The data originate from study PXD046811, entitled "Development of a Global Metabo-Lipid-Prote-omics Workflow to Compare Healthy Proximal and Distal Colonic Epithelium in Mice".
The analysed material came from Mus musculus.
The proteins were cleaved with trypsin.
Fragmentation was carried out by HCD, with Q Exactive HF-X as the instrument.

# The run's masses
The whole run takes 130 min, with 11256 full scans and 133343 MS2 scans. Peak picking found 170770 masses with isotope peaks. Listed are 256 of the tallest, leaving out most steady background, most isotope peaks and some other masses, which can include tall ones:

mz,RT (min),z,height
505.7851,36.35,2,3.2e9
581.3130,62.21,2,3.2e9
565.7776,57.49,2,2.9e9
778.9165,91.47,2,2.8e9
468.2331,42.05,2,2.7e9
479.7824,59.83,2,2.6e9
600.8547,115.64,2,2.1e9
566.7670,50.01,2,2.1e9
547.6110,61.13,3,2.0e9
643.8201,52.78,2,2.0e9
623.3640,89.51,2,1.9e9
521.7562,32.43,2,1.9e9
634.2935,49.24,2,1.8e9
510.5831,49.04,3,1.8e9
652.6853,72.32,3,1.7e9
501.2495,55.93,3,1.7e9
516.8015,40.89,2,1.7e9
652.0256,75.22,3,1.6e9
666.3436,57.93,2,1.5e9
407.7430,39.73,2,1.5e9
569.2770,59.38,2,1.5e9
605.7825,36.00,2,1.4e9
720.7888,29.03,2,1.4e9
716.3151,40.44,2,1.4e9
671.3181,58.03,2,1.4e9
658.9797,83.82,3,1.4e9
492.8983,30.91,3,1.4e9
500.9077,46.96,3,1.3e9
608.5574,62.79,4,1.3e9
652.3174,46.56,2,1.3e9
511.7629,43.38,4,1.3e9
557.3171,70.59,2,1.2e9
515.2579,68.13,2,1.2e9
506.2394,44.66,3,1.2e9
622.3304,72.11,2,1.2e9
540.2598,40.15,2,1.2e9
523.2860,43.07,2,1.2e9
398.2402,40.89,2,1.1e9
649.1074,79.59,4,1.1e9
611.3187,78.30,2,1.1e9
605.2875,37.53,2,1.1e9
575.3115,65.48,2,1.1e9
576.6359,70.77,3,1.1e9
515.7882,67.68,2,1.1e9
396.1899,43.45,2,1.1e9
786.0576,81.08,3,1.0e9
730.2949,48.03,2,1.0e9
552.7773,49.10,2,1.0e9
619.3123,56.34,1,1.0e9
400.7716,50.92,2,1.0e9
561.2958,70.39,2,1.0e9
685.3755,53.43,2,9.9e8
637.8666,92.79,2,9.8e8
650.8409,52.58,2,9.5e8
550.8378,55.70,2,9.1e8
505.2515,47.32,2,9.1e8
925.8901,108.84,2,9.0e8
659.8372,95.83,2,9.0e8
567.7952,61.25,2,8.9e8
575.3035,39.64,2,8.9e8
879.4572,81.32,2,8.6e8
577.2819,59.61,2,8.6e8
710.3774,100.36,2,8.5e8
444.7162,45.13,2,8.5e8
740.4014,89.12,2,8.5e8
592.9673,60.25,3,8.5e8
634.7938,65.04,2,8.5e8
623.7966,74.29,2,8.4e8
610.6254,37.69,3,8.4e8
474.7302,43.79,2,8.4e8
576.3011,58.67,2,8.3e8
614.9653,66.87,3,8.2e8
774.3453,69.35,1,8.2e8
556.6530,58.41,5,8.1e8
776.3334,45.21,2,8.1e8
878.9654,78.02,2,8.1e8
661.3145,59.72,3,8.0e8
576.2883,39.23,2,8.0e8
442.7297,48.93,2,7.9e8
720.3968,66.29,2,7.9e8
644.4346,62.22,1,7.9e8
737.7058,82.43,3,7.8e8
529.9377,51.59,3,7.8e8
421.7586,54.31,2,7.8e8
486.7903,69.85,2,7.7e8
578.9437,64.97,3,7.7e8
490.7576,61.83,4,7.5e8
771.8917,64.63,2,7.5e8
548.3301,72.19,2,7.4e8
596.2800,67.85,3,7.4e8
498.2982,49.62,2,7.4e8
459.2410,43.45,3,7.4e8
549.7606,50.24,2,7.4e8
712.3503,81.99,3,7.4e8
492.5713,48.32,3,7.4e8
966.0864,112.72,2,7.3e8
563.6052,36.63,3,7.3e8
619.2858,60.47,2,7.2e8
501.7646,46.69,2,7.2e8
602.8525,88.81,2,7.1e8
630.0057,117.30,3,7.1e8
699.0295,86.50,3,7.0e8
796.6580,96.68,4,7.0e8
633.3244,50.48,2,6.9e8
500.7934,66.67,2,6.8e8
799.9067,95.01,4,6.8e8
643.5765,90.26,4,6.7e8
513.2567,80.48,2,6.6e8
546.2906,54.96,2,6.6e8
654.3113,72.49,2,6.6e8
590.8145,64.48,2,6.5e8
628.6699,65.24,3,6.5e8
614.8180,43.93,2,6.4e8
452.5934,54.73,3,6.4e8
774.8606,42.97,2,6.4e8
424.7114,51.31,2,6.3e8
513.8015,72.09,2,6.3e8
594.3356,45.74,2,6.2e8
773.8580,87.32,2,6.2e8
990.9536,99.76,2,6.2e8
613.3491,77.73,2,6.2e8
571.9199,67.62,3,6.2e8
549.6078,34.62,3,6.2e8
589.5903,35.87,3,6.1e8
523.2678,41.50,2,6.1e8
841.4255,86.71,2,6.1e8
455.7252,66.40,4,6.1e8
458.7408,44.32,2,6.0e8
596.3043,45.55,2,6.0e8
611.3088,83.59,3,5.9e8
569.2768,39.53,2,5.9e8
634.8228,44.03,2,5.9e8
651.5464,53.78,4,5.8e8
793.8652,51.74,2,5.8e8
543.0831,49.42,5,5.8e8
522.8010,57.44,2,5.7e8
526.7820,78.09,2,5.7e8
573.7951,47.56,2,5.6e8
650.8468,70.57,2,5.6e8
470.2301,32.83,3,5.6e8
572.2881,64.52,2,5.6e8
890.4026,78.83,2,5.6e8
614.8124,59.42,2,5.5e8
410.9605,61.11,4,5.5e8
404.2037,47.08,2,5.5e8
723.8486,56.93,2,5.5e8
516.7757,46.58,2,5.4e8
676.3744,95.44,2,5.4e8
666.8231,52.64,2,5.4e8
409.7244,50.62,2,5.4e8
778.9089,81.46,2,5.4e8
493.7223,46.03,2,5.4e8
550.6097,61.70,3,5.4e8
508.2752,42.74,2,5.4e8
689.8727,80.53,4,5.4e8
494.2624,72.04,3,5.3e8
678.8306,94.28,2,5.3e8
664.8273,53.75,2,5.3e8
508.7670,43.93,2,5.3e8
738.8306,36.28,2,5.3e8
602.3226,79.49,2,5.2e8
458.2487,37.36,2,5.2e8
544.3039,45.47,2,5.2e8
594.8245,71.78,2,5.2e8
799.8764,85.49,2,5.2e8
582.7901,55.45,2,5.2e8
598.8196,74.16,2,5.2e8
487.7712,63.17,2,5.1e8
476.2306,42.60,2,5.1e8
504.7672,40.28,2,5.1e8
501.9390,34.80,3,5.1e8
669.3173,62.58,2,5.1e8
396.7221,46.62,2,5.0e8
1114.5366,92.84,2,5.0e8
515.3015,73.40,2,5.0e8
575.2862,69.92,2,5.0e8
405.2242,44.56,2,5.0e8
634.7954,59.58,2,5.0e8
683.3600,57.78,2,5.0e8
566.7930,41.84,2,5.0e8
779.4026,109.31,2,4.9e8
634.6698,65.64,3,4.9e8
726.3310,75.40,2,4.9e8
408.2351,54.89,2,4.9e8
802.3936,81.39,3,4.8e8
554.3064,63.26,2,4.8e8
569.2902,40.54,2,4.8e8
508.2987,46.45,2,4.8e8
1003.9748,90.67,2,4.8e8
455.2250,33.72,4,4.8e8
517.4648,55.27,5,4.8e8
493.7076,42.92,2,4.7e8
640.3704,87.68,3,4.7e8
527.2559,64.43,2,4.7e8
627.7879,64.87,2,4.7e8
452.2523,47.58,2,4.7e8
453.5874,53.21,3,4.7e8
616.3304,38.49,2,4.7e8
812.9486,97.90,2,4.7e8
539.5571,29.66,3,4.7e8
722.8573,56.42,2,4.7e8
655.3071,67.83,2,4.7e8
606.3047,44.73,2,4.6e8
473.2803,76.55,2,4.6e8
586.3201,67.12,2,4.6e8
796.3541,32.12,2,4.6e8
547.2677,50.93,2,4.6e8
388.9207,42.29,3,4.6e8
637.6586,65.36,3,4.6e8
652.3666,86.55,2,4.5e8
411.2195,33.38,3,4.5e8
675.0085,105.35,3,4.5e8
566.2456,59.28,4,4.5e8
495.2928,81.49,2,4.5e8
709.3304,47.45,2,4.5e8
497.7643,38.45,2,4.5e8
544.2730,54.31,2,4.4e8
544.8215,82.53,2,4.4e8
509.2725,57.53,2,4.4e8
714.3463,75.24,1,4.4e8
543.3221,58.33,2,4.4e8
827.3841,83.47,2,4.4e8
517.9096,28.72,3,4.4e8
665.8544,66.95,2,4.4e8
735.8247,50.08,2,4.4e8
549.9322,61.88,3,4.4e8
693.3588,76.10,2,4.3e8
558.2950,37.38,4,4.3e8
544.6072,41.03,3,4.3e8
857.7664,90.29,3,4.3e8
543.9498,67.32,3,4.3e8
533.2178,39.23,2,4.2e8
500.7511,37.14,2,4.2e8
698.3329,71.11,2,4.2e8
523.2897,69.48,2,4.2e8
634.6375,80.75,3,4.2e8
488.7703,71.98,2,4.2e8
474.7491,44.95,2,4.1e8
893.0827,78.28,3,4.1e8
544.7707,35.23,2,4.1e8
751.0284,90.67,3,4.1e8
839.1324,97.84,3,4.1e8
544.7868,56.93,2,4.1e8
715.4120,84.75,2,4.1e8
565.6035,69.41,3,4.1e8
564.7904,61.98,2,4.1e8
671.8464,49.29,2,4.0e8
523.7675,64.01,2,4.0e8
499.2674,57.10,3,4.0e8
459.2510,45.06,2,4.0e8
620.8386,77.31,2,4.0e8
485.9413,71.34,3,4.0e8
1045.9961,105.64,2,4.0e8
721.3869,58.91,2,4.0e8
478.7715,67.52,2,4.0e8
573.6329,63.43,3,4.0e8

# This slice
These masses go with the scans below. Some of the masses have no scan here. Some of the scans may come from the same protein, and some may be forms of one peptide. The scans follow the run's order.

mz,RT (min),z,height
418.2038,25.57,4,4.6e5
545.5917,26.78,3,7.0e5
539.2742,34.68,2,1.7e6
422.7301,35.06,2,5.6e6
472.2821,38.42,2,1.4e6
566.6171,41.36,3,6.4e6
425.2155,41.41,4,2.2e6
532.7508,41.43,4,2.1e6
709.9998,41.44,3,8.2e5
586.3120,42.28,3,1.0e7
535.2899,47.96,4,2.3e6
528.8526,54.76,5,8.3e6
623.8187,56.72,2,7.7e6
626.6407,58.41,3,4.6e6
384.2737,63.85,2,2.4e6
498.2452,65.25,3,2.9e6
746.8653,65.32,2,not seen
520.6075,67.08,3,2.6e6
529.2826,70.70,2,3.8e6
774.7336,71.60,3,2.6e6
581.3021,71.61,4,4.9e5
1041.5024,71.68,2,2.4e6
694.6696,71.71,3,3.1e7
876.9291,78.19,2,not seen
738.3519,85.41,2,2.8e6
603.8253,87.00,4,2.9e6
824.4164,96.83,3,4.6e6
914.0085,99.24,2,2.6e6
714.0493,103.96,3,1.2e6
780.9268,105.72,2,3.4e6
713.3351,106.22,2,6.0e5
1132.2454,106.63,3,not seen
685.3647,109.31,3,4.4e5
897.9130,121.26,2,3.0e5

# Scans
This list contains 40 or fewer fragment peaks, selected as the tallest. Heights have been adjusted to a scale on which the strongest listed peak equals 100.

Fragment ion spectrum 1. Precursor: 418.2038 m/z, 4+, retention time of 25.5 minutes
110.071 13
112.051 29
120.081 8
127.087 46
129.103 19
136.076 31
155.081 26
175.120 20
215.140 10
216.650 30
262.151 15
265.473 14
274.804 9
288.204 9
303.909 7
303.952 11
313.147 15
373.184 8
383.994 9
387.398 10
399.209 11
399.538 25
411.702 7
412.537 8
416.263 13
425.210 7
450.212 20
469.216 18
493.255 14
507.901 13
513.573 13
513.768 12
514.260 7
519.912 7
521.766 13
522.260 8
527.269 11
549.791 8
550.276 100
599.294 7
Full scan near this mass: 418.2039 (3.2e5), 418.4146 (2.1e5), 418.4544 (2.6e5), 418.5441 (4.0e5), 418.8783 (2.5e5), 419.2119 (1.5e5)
Peak identities: Imm-H 110.071 | Imm-F 120.081 | y(1) 175.120 | a(2) 215.140 | y(3) 399.209 | b(7)-H2O++ 425.210 | y(8)-H2O++ 521.766 | y(4) 527.269 | y(9)++ 599.294
Candidate: LEETHKEFEQSHR
ID confidence: very likely
Source protein: GRIP and coiled-coil domain-containing protein 2 (Gcc2, Q8CHG3)

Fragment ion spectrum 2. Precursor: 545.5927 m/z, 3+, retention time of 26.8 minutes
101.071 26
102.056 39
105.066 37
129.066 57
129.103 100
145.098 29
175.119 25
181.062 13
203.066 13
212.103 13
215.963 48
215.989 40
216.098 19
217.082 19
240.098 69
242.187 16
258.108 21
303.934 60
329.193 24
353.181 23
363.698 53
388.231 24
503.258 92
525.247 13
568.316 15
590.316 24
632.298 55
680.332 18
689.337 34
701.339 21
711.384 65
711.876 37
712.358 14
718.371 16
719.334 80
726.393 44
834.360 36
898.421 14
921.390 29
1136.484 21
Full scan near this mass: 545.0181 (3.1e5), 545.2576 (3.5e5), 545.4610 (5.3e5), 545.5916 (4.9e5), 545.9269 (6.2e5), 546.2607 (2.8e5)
Peak identities: Imm-Q 101.071 | a(1) 102.056 | y(1) 175.119 | int SD 203.066 | int SQ 216.098 | int SE 217.082 | b(2)-H2O 240.098 | int LK 242.187 | b(2) 258.108 | b(3)-H2O 353.181 | y(3) 388.231 | y(4) 503.258 | b(5)-H2O 568.316 | y(5) 632.298 | y(12)-H2O++ 680.332 | y(12)++ 689.337 | y(6) 719.334 | y(7) 834.360 | b(8)-H2O 898.421 | y(8) 921.390 | y(10) 1136.484
Candidate: EQLKSQSDSEDNVR
ID confidence: near certain
Source protein: GRIP and coiled-coil domain-containing protein 2 (Gcc2, Q8CHG3)

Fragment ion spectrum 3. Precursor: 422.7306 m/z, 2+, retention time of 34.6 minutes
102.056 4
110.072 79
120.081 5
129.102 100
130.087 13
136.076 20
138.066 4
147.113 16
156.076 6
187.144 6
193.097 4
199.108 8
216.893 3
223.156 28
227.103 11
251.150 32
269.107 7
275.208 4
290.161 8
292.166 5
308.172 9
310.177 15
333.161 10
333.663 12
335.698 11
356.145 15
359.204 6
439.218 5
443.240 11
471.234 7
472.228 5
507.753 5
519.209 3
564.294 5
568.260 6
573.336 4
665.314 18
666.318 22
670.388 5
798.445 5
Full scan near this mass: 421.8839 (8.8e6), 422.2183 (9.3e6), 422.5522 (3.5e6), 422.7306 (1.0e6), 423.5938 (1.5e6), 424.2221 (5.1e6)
Peak identities: y(6)++ 335.698 | y(3) 359.204 | y(5) 573.336 | y(6) 670.388
Candidate: SSPTIPSR
ID confidence: very likely
Source protein: Cytochrome b-c1 complex subunit 9 (Uqcr10, Q8R1I1)
Likely interfering peptide: HLGYKPEEYK [z=3] - y(1) 147.113 | b(2) 251.150 | b(3) 308.172 | y(2) 310.177 | y(3) 439.218 | b(4) 471.234 | y(4) 568.260 | y(5) 665.314

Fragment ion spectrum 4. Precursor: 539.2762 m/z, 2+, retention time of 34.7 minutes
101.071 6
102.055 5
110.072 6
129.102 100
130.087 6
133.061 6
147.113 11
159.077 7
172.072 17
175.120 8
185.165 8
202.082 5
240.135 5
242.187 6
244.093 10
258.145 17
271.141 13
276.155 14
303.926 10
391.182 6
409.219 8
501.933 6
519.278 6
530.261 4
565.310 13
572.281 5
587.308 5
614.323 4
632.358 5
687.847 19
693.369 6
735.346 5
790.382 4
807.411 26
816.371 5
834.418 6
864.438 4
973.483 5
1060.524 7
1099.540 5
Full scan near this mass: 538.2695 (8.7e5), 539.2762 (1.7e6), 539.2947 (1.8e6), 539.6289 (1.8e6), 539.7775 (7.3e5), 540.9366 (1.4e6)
Peak identities: Imm-Q 101.071 | b(2) 172.072 | y(1) 175.120 | b(3) 271.141 | y(3) 409.219 | y(5) 565.310 | y(6) 693.369 | y(7)-NH3 790.382 | y(7) 807.411
Candidate: NGVNQGVAYR
ID confidence: near certain
Source protein: Set1/Ash2 histone methyltransferase complex subunit ASH2 (Ash2l, Q91X20)
Likely interfering peptide: LKGGSLGENQIKDEK [z=3] - y(1) 147.113 | b(2) 242.187 | y(2) 276.155 | y(3) 391.182 | y(4) 519.278 | y(5) 632.358 | y(9) 1060.524

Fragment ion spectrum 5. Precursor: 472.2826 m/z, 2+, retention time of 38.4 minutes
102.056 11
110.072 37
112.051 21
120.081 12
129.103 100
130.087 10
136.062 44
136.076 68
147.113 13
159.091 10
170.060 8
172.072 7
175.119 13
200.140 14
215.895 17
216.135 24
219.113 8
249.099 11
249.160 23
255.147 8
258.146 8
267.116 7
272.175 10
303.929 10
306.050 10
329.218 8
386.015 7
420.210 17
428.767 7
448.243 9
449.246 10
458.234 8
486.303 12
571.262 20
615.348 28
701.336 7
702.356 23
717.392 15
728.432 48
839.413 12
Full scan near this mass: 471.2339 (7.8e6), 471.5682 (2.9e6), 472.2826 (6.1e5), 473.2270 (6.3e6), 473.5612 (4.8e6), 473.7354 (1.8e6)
Peak identities: Imm-E 102.056 | y(1) 175.119 | b(2) 216.135 | y(2)-NH3 255.147 | y(2) 272.175 | b(3) 329.218 | y(7)++ 428.767 | y(4) 486.303 | y(5) 615.348 | y(6) 728.432
Candidate: SKLETLPR
ID confidence: near certain
Source protein: GRIP and coiled-coil domain-containing protein 2 (Gcc2, Q8CHG3)

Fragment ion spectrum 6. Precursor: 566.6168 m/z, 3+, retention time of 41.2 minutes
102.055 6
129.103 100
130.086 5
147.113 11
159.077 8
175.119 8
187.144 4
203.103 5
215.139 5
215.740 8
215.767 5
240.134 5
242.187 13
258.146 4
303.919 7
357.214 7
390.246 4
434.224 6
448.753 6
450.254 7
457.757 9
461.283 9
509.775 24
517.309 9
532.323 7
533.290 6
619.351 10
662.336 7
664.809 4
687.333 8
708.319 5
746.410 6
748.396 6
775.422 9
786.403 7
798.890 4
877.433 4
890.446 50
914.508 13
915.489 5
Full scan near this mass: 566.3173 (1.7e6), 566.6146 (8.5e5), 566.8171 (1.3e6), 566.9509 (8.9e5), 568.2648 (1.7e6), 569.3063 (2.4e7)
Peak identities: Imm-E 102.055 | b(2) 159.077 | y(1) 175.119 | y(5)-NH3++ 258.146 | y(3) 390.246 | y(4) 461.283 | y(5) 532.323 | y(6) 619.351 | b(6) 708.319 | y(7) 748.396 | y(14)++ 798.890 | y(8) 877.433
Candidate: TGEEKYIEESAASKR
ID confidence: near certain
Source protein: Mitochondrial proton/calcium exchanger protein (Letm1, Q9Z2I0)

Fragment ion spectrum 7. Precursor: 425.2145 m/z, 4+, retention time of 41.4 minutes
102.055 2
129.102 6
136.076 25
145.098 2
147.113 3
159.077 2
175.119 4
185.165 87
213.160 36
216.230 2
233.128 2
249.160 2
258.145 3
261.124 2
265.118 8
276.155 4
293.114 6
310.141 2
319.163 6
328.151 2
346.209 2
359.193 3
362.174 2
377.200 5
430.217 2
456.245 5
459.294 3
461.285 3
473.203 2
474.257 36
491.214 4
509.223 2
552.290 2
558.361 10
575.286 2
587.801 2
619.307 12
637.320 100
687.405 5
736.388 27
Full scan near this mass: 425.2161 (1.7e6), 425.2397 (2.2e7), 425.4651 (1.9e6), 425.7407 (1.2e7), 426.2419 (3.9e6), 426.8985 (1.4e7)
Same neutral mass as scan 6, in a different charge state and at about the same time. Recurring here: that scan's b(2), y(1) and y(4).
Peak identities: Imm-E 102.055 | Imm-Y 136.076 | b(2) 159.077 | y(1) 175.119 | y(8)-H2O++ 430.217 | y(4) 461.285
Candidate: TGEEKYIEESAASKR
ID confidence: toss-up
Source protein: Mitochondrial proton/calcium exchanger protein (Letm1, Q9Z2I0), if the peptide is right
Likely interfering peptide: IVYPTEK [z=2] - y(1) 147.113 | b(2) 213.160 | y(2) 276.155 | y(3) 377.200 | y(4) 474.257 | y(5) 637.320 | y(6) 736.388

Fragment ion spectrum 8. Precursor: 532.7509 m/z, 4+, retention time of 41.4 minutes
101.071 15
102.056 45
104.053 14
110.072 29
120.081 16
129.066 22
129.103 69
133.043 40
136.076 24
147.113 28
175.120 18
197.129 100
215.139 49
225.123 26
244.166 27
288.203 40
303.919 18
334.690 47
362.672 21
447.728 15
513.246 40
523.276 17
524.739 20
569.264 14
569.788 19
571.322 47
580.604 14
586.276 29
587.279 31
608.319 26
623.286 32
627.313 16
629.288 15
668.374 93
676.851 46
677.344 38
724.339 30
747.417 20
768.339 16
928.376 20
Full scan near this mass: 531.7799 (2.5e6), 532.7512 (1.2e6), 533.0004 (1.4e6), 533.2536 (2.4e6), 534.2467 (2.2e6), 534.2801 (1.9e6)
Peak identities: a(1) 102.056 | Imm-M 104.053 | Imm-H 110.072 | y(1)-H2O 129.103 | Imm-C(cam) 133.043 | y(1) 147.113 | a(2) 215.139 | b(2)-H2O 225.123 | y(6)++ 362.672 | y(8)++ 447.728 | y(9)++ 513.246 | y(5)-H2O 569.264 | y(10)++ 569.788 | y(15)+++ 586.276 | y(5) 587.279 | y(16)+++ 629.288 | y(6) 724.339
Candidate: EIESC(+57.02)KNELMAVHSEHSK
ID confidence: very likely
Source protein: GRIP and coiled-coil domain-containing protein 2 (Gcc2, Q8CHG3)
Likely interfering peptide: RPPQEC(+57.02)C(+57.02)PPELGR [z=3] - y(1) 175.120 | y(5) 571.322 | b(5) 608.319 | y(6) 668.374 | b(7) 928.376

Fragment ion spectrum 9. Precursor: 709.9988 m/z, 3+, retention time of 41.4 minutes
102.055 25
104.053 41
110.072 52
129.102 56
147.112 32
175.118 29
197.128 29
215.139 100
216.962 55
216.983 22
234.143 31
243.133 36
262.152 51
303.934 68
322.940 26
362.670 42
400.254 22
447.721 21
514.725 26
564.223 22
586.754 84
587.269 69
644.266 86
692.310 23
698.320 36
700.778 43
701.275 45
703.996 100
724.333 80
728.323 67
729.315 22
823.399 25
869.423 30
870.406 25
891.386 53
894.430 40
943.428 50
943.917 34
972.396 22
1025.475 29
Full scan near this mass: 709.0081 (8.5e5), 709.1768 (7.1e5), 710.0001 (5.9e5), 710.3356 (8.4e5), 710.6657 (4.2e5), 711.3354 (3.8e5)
The same neutral mass as scan 8, at another charge and at about the same time. Recurring here: that scan's y(1), y(5), y(6), y(6)++ and y(8)++.
Peak identities: a(1) 102.055 | Imm-M 104.053 | Imm-H 110.072 | y(1)-H2O 129.102 | y(1) 147.112 | a(2) 215.139 | y(2) 234.143 | b(2) 243.133 | y(6)++ 362.670 | y(8)++ 447.721 | y(5) 587.269 | prec-H2O+++ 703.996 | y(6) 724.333 | b(6)-H2O 729.315 | y(7) 823.399 | y(8) 894.430 | y(16)++ 943.428 | b(8)-H2O 972.396 | y(9) 1025.475
Candidate: EIESC(+57.02)KNELMAVHSEHSK
ID confidence: very likely
Source protein: GRIP and coiled-coil domain-containing protein 2 (Gcc2, Q8CHG3)

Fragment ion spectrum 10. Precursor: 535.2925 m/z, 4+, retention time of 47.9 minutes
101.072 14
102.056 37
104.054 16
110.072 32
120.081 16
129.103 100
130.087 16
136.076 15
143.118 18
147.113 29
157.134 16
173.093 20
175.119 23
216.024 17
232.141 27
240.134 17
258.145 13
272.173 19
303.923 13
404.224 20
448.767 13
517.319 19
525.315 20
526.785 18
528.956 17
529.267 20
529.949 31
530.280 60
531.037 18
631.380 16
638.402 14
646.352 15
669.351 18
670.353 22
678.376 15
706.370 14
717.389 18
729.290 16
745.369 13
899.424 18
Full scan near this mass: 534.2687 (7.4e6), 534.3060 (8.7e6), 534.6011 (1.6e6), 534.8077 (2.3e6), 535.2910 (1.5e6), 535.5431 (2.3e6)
Peak identities: Imm-Q 101.072 | Imm-E 102.056 | Imm-H 110.072 | y(1)-H2O 129.103 | y(1)-NH3 130.087 | y(1) 147.113 | y(2)-NH3 258.145 | y(4) 525.315 | prec-NH3++++ 531.037 | y(5) 638.402 | b(7) 745.369
Candidate: KLEATSDEKQQEIIHLQK
ID confidence: toss-up
Source protein: GRIP and coiled-coil domain-containing protein 2 (Gcc2, Q8CHG3), if the peptide is right

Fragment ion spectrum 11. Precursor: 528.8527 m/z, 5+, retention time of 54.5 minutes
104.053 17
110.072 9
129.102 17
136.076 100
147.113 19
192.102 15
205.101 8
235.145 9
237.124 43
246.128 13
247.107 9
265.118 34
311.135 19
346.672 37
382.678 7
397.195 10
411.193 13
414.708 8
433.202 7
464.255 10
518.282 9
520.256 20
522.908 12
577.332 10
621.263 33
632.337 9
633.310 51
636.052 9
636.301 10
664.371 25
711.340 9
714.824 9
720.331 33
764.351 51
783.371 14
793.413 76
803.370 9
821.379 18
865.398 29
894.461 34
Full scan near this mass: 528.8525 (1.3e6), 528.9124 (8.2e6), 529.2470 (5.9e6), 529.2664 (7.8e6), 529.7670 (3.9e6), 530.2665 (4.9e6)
Peak identities: Imm-M 104.053 | Imm-H 110.072 | Imm-Y 136.076 | a(2) 235.145 | y(7)++ 414.708 | y(12)++ 714.824 | y(13)++ 764.351
Candidate: VYMGHGGKPWVSDFNHPHYQAGR
ID confidence: toss-up
Source protein: Cytosolic non-specific dipeptidase (Cndp2, Q9D1A2), if the peptide is right
Likely interfering peptide: YGREDVTMDEIEK [z=3] - y(1) 147.113 | y(4) 518.282 | b(5) 621.263 | y(5) 633.310 | b(6) 720.331 | b(7) 821.379 | y(7) 865.398

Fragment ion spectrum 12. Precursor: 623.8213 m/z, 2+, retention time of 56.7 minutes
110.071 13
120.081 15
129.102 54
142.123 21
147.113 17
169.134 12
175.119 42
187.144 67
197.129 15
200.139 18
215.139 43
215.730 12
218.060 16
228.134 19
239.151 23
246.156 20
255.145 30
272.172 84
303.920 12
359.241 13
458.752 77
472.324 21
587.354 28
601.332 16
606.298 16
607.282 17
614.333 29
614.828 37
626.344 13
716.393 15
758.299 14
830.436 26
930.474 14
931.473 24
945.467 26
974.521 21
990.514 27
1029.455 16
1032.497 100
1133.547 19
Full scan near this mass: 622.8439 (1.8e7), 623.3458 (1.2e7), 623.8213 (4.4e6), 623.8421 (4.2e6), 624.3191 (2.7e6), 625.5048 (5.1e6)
Peak identities: y(1) 175.119 | a(2) 187.144 | b(2)-H2O 197.129 | b(2) 215.139 | y(2) 246.156 | y(3) 359.241 | y(4) 472.324 | y(5) 587.354 | y(6) 716.393 | y(7) 830.436 | y(8) 945.467 | y(9) 1032.497 | y(10) 1133.547
Candidate: LTSDNEDLLAR
ID confidence: very likely
Source protein: GRIP and coiled-coil domain-containing protein 2 (Gcc2, Q8CHG3)

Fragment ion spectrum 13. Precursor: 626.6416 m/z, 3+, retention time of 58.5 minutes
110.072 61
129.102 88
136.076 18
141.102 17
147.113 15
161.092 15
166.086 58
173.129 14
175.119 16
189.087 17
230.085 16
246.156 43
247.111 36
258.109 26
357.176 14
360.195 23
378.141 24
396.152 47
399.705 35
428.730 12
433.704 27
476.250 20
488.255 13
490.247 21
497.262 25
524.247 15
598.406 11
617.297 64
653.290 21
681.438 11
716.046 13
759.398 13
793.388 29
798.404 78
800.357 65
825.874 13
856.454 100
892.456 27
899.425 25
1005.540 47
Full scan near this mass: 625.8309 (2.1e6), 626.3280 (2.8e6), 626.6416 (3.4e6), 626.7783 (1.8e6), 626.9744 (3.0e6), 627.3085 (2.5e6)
Peak identities: Imm-H 110.072 | Imm-Y 136.076 | y(1) 175.119 | y(2) 246.156 | int EEH-H2O 378.141 | int EEH 396.152 | b(7)++ 433.704 | b(8)++ 490.247 | y(4) 524.247 | y(5) 653.290 | y(6) 800.357 | y(13)++ 825.874 | y(7) 899.425
Candidate: VKEEEHNLVFEYDAR
ID confidence: near certain
Source protein: GRIP and coiled-coil domain-containing protein 2 (Gcc2, Q8CHG3)
Likely interfering peptide: VM(+15.99)LVNSMNTVK [z=2] - y(1) 147.113 | b(2) 247.111 | b(3) 360.195 | y(7) 793.388 | y(8) 892.456 | y(9) 1005.540

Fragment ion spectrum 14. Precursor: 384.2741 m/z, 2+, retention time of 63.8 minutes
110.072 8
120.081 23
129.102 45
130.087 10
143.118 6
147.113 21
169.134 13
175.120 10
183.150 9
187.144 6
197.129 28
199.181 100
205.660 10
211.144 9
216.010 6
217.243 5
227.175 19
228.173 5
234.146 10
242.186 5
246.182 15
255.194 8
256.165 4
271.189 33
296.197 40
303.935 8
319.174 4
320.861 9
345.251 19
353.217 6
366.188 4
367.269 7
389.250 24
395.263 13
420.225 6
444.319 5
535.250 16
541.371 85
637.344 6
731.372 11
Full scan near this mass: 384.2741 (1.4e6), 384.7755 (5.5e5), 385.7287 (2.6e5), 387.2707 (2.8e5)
Peak identities: y(1)-H2O 129.102 | y(1)-NH3 130.087 | y(1) 147.113 | int PV-CO 169.134 | int IP-CO 183.150 | int PV 197.129 | a(2) 199.181 | int IP 211.144 | b(2) 227.175 | y(2)-H2O 228.173 | y(2) 246.182 | y(5)++ 271.189 | int PVV 296.197 | y(3) 345.251 | int PVVV 395.263 | y(4) 444.319 | y(5) 541.371
Candidate: IIPVVVK
ID confidence: toss-up
Could also be: LLPVVVK - toss-up
The sequence fits with Ile and with Leu.
Source protein: Mitochondrial proton/calcium exchanger protein (Letm1, Q9Z2I0) (or a close relative)

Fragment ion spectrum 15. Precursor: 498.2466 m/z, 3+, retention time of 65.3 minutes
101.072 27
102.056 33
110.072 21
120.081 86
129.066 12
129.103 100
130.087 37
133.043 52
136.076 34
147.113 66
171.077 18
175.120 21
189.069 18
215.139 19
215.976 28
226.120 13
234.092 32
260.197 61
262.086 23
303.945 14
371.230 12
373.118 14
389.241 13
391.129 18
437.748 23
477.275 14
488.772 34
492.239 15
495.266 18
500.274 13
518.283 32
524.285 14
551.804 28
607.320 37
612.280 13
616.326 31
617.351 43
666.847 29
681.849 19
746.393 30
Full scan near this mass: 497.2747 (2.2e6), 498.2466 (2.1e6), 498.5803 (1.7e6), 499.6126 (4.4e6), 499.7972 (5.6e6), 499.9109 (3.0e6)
Peak identities: Imm-E 102.056 | y(1)-H2O 129.103 | y(1)-NH3 130.087 | a(1) 133.043 | y(1) 147.113 | a(2) 234.092 | y(2) 260.197 | b(2) 262.086 | y(3)-H2O 371.230 | b(3)-H2O 373.118 | y(3) 389.241 | b(3) 391.129 | y(7)++ 437.748 | prec-H2O+++ 492.239 | y(8)++ 495.266 | y(4)-H2O 500.274 | y(4) 518.283 | y(9)++ 551.804 | y(10)-H2O++ 607.320 | y(10)++ 616.326 | y(5) 617.351 | y(11)++ 666.847 | y(6) 746.393
Candidate: C(+57.02)TELDKEVEELK
ID confidence: near certain
Source protein: GRIP and coiled-coil domain-containing protein 2 (Gcc2, Q8CHG3)

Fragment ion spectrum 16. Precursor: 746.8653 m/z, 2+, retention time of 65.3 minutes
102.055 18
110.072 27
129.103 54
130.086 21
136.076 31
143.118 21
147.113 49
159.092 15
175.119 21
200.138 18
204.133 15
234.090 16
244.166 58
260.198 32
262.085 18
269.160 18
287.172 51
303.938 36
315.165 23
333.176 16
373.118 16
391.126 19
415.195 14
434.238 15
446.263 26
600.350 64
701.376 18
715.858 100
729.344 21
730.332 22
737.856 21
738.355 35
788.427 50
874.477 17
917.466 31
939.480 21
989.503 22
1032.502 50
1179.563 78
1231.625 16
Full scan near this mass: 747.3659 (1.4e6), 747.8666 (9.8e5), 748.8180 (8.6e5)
The same neutral mass as scan 15, at another charge and at about the same time. Recurring here: that scan's b(2), b(3), y(1) and y(2).
Peak identities: Imm-E 102.055 | y(1)-H2O 129.103 | y(1)-NH3 130.086 | y(1) 147.113 | a(2) 234.090 | y(2) 260.198 | b(2) 262.085 | b(3)-H2O 373.118 | b(3) 391.126 | prec-H2O++ 737.856 | prec-NH3++ 738.355 | y(7) 874.477 | y(8) 989.503 | y(10) 1231.625
Candidate: C(+57.02)TELDKEVEELK
ID confidence: near certain
Source protein: GRIP and coiled-coil domain-containing protein 2 (Gcc2, Q8CHG3)

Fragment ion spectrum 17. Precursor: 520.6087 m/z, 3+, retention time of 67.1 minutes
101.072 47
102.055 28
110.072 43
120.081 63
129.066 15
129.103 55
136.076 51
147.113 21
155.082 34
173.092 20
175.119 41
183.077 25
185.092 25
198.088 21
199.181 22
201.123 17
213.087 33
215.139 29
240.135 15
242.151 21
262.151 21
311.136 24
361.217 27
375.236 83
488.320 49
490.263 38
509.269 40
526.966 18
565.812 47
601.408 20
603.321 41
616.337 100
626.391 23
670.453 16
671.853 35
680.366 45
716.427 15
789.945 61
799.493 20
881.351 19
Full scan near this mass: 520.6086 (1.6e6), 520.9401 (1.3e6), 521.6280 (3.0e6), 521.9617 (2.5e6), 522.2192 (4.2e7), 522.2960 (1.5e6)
Peak identities: Imm-Q 101.072 | a(1) 102.055 | a(2) 173.092 | y(1) 175.119 | b(2)-H2O 183.077 | b(3)-H2O 311.136 | y(3) 361.217 | y(4) 490.263 | y(8)++ 509.269 | y(9)++ 565.812 | y(10)++ 616.337 | y(11)-NH3++ 671.853 | y(11)++ 680.366
Candidate: EAQTLREELESVR
ID confidence: near certain
Source protein: GRIP and coiled-coil domain-containing protein 2 (Gcc2, Q8CHG3)

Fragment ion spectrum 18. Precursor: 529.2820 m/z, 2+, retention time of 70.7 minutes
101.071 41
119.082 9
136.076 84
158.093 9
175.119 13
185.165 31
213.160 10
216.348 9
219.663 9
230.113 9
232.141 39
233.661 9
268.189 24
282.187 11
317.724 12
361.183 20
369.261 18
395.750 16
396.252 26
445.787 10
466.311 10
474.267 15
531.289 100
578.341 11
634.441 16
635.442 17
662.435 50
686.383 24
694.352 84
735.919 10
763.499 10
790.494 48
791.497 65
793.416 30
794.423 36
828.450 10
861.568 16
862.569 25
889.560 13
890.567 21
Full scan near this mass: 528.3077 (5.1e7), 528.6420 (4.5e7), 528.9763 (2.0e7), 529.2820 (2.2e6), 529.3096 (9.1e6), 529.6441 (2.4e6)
Peak identities: Imm-Q 101.071 | Imm-Y 136.076 | b(2) 230.113 | y(6) 828.450
Candidate: TQLYEYLK
ID confidence: toss-up
Could also be: HELFREAR - long shot
Different peptides fit this precursor.
Source protein: GRIP and coiled-coil domain-containing protein 2 (Gcc2, Q8CHG3), if the peptide is right

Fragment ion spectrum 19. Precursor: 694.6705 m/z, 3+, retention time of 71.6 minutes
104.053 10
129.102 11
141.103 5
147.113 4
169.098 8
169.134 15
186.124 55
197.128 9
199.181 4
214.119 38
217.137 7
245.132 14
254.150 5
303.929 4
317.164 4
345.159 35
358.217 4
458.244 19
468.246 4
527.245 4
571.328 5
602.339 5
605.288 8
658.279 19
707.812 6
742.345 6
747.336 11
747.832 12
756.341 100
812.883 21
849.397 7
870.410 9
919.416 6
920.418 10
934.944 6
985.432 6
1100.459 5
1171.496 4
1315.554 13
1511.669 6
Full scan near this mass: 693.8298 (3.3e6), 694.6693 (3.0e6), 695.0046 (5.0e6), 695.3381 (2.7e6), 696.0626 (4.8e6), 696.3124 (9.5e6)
Peak identities: Imm-M 104.053 | y(1)-H2O 129.102 | y(1) 147.113 | int PV-CO 169.134 | a(2) 186.124 | int PV 197.128 | b(2) 214.119 | int ML-CO 217.137 | int ML 245.132 | int PVG 254.150 | a(3) 317.164 | b(3) 345.159 | int MLL 358.217 | b(4) 458.244 | int PVGSAD 527.245 | b(5) 571.328 | y(5) 605.288 | y(13)++ 658.279 | y(14)++ 707.812 | y(6) 742.345 | y(15)-H2O++ 747.336 | y(15)-NH3++ 747.832 | y(15)++ 756.341 | y(16)++ 812.883 | y(8) 870.410 | y(18)++ 934.944 | y(9) 985.432 | y(10) 1100.459 | y(11) 1171.496 | y(13) 1315.554 | y(15) 1511.669
Candidate: NVMLLPVGSADDGAHSQNEK
ID confidence: near certain
Source protein: Cytosolic non-specific dipeptidase (Cndp2, Q9D1A2)

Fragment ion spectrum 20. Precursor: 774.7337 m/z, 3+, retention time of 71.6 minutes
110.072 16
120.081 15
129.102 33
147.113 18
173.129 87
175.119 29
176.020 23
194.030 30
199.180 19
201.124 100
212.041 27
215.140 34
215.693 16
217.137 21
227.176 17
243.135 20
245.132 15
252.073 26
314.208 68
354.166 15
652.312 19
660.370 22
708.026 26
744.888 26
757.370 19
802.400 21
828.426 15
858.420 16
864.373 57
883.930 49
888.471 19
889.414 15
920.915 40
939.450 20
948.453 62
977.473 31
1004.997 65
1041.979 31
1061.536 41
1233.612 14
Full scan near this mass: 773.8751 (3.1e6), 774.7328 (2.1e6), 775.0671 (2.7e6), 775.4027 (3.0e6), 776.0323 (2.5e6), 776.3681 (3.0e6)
Peak identities: a(2) 173.129 | y(1) 175.119 | int LL-CO 199.180 | b(2) 201.124 | int LE-CO 215.140 | int LL 227.176 | int LE 243.135 | b(3) 314.208 | y(5) 660.370 | y(17)+++ 708.026 | y(12)++ 744.888 | y(13)++ 802.400 | y(14)++ 883.930 | y(7) 888.471 | y(15)-H2O++ 939.450 | y(15)++ 948.453 | y(16)++ 1004.997 | y(17)++ 1061.536
Candidate: SLLLEYDKQSEQLDVEKER
ID confidence: near certain
Source protein: GRIP and coiled-coil domain-containing protein 2 (Gcc2, Q8CHG3)

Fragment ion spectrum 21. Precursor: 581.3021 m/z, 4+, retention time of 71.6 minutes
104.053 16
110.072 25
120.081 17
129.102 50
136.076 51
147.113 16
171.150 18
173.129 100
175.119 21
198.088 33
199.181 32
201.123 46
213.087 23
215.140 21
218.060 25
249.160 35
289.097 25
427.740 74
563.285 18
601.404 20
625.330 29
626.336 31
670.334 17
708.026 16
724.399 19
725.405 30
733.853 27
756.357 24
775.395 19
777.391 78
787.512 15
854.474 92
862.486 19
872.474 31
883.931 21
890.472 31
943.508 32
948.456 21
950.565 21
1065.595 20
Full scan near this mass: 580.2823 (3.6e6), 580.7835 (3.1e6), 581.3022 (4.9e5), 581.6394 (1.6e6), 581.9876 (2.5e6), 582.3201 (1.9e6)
The same neutral mass as scan 20, at another charge and at about the same time. The peaks in common include that scan's b(2), y(1), y(14)++, y(15)++ and y(17)+++.
Peak identities: Imm-Y 136.076 | a(2) 173.129 | y(1) 175.119 | b(2) 201.123 | y(16)+++ 670.334 | y(17)+++ 708.026 | y(6) 775.395 | y(14)++ 883.931 | y(15)++ 948.456
Candidate: SLLLEYDKQSEQLDVEKER
ID confidence: very likely
Source protein: GRIP and coiled-coil domain-containing protein 2 (Gcc2, Q8CHG3)

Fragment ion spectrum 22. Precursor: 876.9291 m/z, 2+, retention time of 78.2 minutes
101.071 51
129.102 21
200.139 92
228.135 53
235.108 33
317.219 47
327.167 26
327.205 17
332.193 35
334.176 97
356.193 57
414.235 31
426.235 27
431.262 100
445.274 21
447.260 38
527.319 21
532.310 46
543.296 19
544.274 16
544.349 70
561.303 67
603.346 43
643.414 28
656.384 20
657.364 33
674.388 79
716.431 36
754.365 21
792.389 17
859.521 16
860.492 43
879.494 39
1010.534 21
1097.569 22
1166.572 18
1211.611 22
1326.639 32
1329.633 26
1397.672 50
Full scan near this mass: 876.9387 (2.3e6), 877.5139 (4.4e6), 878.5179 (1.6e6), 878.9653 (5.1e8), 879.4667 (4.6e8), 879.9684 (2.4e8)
Peak identities: Imm-Q 101.071 | y(1)-H2O 129.102 | a(2) 200.139 | b(2) 228.135 | y(3) 332.193 | b(3) 356.193 | y(4) 445.274 | y(5) 532.310 | y(6) 603.346 | y(7) 716.431 | y(14)-H2O++ 754.365 | y(8) 879.494 | y(9) 1010.534 | y(10) 1097.569 | y(11) 1211.611 | y(12) 1326.639 | y(13) 1397.672
Candidate: NLQADNSMYLASLGQK
ID confidence: very likely
Source protein: GRIP and coiled-coil domain-containing protein 2 (Gcc2, Q8CHG3)

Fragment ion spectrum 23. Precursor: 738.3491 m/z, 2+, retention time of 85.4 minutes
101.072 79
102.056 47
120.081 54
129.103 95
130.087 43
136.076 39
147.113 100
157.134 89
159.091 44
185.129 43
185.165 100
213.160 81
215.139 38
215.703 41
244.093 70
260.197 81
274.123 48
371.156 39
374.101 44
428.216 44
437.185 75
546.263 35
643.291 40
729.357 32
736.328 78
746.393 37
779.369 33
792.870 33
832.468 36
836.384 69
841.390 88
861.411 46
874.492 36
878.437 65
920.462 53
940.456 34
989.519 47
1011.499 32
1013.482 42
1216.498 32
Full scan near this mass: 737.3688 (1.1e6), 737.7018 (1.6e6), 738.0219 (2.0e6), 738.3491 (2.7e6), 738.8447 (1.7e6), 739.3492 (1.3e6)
Against scan 16, this peptide measures about 17.03 Da lighter. Shared peaks include scan 16's y(1), y(2), y(7) and y(8). Moved by the same mass: scan 16's b(3) to 374.101.
Peak identities: Imm-E 102.056 | y(1)-H2O 129.103 | y(1)-NH3 130.087 | y(1) 147.113 | y(2) 260.197 | b(3) 374.101 | y(6) 746.393 | y(7) 874.492 | y(8) 989.519 | b(10) 1216.498
Candidate: C(+39.99)TELDKEVEELK
ID confidence: likely
Source protein: GRIP and coiled-coil domain-containing protein 2 (Gcc2, Q8CHG3), if the peptide is right

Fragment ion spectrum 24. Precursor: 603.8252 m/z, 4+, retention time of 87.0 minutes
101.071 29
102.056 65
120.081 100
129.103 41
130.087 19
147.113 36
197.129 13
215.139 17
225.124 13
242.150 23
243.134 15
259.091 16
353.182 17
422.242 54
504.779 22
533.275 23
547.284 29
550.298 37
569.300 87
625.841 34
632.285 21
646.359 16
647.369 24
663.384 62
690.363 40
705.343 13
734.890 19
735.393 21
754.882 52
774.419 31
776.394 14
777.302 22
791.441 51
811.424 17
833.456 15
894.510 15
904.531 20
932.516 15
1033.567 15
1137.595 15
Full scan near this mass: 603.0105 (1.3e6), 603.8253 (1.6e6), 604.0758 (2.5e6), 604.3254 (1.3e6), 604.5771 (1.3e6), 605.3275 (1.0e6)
Peak identities: Imm-Q 101.071 | Imm-E 102.056 | Imm-F 120.081 | y(1)-H2O 129.103 | y(1)-NH3 130.087 | y(1) 147.113 | int EL-CO 215.139 | int EL-H2O 225.124 | int LQ 242.150 | int EL 243.134 | int EE 259.091 | y(3) 422.242 | b(9)++ 504.779 | y(4)-NH3 533.275 | y(4) 550.298 | b(10)++ 569.300 | b(11)++ 625.841 | y(5)-NH3 646.359 | y(5) 663.384 | b(12)++ 690.363 | b(13)++ 754.882 | y(6)-NH3 774.419 | y(6) 791.441 | b(14)++ 811.424 | b(8) 894.510 | y(7) 904.531 | y(8) 1033.567 | b(10) 1137.595
Candidate: IKEHVSTVNELEELQLQFQK
ID confidence: near certain
Source protein: GRIP and coiled-coil domain-containing protein 2 (Gcc2, Q8CHG3)

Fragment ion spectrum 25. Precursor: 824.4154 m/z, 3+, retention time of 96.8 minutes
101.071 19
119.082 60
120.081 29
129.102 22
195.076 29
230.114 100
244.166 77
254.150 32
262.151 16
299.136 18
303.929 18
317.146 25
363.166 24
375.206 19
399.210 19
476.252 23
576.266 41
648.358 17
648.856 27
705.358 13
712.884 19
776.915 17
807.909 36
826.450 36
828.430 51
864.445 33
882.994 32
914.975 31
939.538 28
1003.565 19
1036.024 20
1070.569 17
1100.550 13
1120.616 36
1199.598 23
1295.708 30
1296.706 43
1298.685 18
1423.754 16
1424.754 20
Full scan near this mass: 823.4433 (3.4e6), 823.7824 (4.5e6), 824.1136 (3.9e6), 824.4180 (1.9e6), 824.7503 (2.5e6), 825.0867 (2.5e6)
Peak identities: Imm-Q 101.071 | a(3) 244.166 | b(3)-H2O 254.150 | y(2) 262.151 | int STQ-H2O 299.136 | int STQ 317.146 | y(3) 399.210 | y(12)-NH3++ 705.358 | y(14)++ 807.909 | y(7) 828.430 | y(15)++ 864.445 | y(16)++ 914.975 | y(18)++ 1036.024 | y(9) 1070.569 | y(19)++ 1100.550 | y(10) 1199.598 | y(11) 1298.685
Candidate: ASLENQTLSTQVEELSQTLHSR
ID confidence: near certain
Source protein: GRIP and coiled-coil domain-containing protein 2 (Gcc2, Q8CHG3)

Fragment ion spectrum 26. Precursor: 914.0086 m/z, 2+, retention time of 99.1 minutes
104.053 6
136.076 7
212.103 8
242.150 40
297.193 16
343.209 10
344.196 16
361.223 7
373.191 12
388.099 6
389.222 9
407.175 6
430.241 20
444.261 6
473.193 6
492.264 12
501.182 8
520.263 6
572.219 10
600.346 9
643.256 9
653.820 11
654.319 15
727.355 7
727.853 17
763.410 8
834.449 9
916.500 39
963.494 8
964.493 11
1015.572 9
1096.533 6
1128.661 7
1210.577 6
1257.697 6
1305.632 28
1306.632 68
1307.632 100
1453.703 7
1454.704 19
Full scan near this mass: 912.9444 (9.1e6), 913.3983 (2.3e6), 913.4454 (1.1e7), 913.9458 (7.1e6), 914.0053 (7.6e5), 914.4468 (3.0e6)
Peak identities: y(8) 916.500 | y(9) 1015.572 | y(10) 1128.661 | y(11) 1257.697
Candidate: LLSQQELVPELESTIK
ID confidence: very likely
Source protein: GRIP and coiled-coil domain-containing protein 2 (Gcc2, Q8CHG3)

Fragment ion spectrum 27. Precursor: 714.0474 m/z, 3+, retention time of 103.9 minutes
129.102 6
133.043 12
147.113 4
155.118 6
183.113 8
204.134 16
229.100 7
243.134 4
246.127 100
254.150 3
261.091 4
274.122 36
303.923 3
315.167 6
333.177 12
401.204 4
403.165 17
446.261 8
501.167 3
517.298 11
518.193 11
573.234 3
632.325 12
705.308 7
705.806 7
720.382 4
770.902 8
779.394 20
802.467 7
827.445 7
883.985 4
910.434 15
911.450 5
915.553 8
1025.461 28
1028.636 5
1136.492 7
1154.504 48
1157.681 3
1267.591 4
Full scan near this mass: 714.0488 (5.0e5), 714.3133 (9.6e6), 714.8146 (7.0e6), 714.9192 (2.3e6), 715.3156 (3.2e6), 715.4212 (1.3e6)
Peak identities: b(2) 261.091 | y(12)++ 720.382 | y(13)++ 770.902 | y(14)++ 827.445 | y(15)++ 883.985
Candidate: EMLLLTGLDHITEEELKR
ID confidence: very likely
Source protein: Interferon-inducible protein AIM2 (Aim2, Q91VJ1)
Likely interfering peptide: C(+57.02)LEDMFDALEGK [z=2] - y(1) 147.113 | y(2) 204.134 | b(2) 274.122 | y(3) 333.177 | b(3) 403.165 | y(4) 446.261 | y(5) 517.298 | b(4) 518.193 | y(6) 632.325 | y(7) 779.394 | y(8) 910.434 | y(9) 1025.461 | y(10) 1154.504 | y(11) 1267.591

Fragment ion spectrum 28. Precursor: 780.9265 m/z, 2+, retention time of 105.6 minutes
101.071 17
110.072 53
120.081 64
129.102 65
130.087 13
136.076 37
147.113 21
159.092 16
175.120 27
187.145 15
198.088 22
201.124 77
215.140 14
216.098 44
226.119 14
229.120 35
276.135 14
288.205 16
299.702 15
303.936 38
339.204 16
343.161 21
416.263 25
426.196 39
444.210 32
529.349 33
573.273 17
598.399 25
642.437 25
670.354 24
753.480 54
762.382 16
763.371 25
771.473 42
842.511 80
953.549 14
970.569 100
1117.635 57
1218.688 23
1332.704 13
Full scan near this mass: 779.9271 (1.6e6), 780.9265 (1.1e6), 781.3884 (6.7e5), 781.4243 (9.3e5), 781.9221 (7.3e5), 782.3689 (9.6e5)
Peak identities: Imm-Q 101.071 | Imm-F 120.081 | y(1) 175.120 | int NT-H2O 198.088 | a(2) 201.124 | int NT 216.098 | b(2) 229.120 | int FQ 276.135 | y(2) 288.205 | b(3) 343.161 | y(3) 416.263 | b(4)-H2O 426.196 | b(4) 444.210 | y(4) 529.349 | b(5)-H2O 573.273 | y(5) 642.437 | y(6) 771.473 | y(7) 842.511 | y(8)-NH3 953.549 | y(8) 970.569 | y(9) 1117.635 | y(10) 1218.688
Candidate: DINTFQAEILQLR
ID confidence: near certain
Source protein: GRIP and coiled-coil domain-containing protein 2 (Gcc2, Q8CHG3)

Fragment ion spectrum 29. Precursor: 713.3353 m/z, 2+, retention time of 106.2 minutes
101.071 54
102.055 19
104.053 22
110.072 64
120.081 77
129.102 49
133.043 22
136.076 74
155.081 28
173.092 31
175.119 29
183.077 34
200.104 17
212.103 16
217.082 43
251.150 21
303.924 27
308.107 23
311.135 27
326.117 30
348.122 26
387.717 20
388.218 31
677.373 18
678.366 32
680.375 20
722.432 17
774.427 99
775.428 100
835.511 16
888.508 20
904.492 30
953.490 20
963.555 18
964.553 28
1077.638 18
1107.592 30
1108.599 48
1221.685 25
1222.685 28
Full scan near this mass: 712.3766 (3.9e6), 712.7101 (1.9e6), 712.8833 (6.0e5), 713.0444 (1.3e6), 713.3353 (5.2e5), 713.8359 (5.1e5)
Peak identities: a(1) 101.071 | Imm-E 102.055 | Imm-H 110.072 | Imm-F 120.081 | Imm-C(cam) 133.043 | y(2)-H2O 308.107 | y(2) 326.117 | b(6) 678.366 | b(8) 953.490
Candidate: QHVLEAFQFC(+57.02)F
ID confidence: very likely
Source protein: D-3-phosphoglycerate dehydrogenase (Phgdh, Q61753)

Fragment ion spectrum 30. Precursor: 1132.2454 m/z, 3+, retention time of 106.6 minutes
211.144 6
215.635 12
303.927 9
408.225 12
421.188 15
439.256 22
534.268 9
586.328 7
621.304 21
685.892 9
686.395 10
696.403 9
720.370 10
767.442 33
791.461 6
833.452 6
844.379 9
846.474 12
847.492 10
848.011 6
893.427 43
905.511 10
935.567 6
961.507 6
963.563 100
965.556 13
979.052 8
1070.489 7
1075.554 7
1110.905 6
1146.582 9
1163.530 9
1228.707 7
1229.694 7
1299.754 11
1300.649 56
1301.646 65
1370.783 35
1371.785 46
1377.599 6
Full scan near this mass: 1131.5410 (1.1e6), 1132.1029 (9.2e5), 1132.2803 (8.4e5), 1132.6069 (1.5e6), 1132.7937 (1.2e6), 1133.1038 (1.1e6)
Peak identities: -
Candidate: unidentified

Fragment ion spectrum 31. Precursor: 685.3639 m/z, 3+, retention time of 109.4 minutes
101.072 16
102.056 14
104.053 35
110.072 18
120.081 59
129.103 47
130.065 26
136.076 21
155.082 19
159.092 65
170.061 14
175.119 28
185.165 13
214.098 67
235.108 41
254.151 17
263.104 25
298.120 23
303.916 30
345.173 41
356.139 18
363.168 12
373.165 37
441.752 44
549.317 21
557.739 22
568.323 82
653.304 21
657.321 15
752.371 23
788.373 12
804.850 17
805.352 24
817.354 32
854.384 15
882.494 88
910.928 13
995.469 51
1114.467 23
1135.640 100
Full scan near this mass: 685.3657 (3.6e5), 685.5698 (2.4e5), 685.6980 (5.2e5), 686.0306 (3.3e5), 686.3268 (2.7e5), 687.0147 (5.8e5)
Peak identities: Imm-Q 101.072 | Imm-H 110.072 | Imm-F 120.081 | int PG 155.082 | Imm-W 159.092 | y(1) 175.119 | int SF 235.108 | int PGV 254.151 | a(2) 345.173 | int QSF 363.168 | b(2) 373.165 | y(8)++ 441.752 | y(5) 549.317 | y(11)++ 568.323 | y(8) 882.494 | y(11) 1135.640
Candidate: WWAQSFLPGVPHVVAGFR
ID confidence: very likely
Source protein: Decapping and exoribonuclease protein (Dxo, O70348)

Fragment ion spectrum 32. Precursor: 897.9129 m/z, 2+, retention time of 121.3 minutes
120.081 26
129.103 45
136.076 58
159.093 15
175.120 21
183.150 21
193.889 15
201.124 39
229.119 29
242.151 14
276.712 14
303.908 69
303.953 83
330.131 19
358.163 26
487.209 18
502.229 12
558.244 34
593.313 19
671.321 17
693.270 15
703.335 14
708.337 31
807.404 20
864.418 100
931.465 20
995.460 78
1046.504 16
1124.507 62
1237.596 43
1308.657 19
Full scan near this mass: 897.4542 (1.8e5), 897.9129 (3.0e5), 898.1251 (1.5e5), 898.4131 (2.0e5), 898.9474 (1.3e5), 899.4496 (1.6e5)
Peak identities: Imm-W 159.093 | y(1) 175.120 | a(2) 201.124 | b(2) 229.119 | int EEA 330.131 | b(3) 358.163 | b(4) 487.209 | b(5) 558.244 | y(4) 593.313 | b(6) 671.321 | y(5) 708.337 | y(6) 807.404 | y(7) 864.418 | y(8) 995.460 | y(9) 1124.507 | y(10) 1237.596 | y(11) 1308.657
Candidate: DLEEALEMGVDW(+31.99)SLR
ID confidence: very likely
Source protein: RNA-splicing ligase RtcB homolog (Rtcb, Q99LF4)

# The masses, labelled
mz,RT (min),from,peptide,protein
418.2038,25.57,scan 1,LEETHKEFEQSHR,Gcc2
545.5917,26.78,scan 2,EQLKSQSDSEDNVR,Gcc2
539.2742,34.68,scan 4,NGVNQGVAYR,Ash2l
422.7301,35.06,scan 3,SSPTIPSR,Uqcr10
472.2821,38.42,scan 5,SKLETLPR,Gcc2
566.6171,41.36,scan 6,TGEEKYIEESAASKR,Letm1
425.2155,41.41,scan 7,TGEEKYIEESAASKR (uncertain),"Letm1, if the peptide is right"
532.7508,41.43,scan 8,EIESC(+57.02)KNELMAVHSEHSK,Gcc2
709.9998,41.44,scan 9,EIESC(+57.02)KNELMAVHSEHSK,Gcc2
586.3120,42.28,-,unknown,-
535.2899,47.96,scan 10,KLEATSDEKQQEIIHLQK (uncertain),"Gcc2, if the peptide is right"
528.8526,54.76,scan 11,VYMGHGGKPWVSDFNHPHYQAGR (uncertain),"Cndp2, if the peptide is right"
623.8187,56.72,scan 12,LTSDNEDLLAR,Gcc2
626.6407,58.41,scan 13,VKEEEHNLVFEYDAR,Gcc2
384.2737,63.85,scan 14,IIPVVVK (I or L uncertain),Letm1 (or a close relative)
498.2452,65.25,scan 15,C(+57.02)TELDKEVEELK,Gcc2
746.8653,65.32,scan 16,C(+57.02)TELDKEVEELK,Gcc2
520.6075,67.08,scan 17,EAQTLREELESVR,Gcc2
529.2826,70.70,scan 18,TQLYEYLK (only a guess),"Gcc2, if the peptide is right"
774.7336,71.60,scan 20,SLLLEYDKQSEQLDVEKER,Gcc2
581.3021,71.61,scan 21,SLLLEYDKQSEQLDVEKER,Gcc2
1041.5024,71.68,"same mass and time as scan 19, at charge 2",NVMLLPVGSADDGAHSQNEK,Cndp2
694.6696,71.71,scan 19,NVMLLPVGSADDGAHSQNEK,Cndp2
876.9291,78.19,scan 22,NLQADNSMYLASLGQK,Gcc2
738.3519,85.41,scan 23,C(+39.99)TELDKEVEELK (uncertain),"Gcc2, if the peptide is right"
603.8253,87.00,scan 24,IKEHVSTVNELEELQLQFQK,Gcc2
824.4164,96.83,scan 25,ASLENQTLSTQVEELSQTLHSR,Gcc2
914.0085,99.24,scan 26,LLSQQELVPELESTIK,Gcc2
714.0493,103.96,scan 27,EMLLLTGLDHITEEELKR,Aim2
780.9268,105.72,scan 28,DINTFQAEILQLR,Gcc2
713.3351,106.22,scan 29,QHVLEAFQFC(+57.02)F,Phgdh
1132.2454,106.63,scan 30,unknown,-
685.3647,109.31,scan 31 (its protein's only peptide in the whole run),WWAQSFLPGVPHVVAGFR,Dxo (rests on one peptide)
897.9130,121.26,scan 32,DLEEALEMGVDW(+31.99)SLR,Rtcb

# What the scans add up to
- Scans 1, 2, 5, 8, 9, 12, 13, 15, 16, 17, 20, 21, 22, 24, 25, 26 and 28: 14 peptides of GRIP and coiled-coil domain-containing protein 2 (Gcc2, Q8CHG3). These scans cover residues 19-26, 47-58, 112-124, 129-146, 167-180, 232-244, 542-573, 784-798, 862-883, 979-991, 1013-1031, 1056-1066 and 1106-1125 of its 1680 residues. Scans 10, 18 and 23 may belong here too.
- Scans 6 and 14: 2 peptides of Mitochondrial proton/calcium exchanger protein (Letm1, Q9Z2I0). These scans cover residues 223-229 and 592-606 of its 738 residues. 1 of the peptides could also come from a close relative. Scan 7 may belong here too.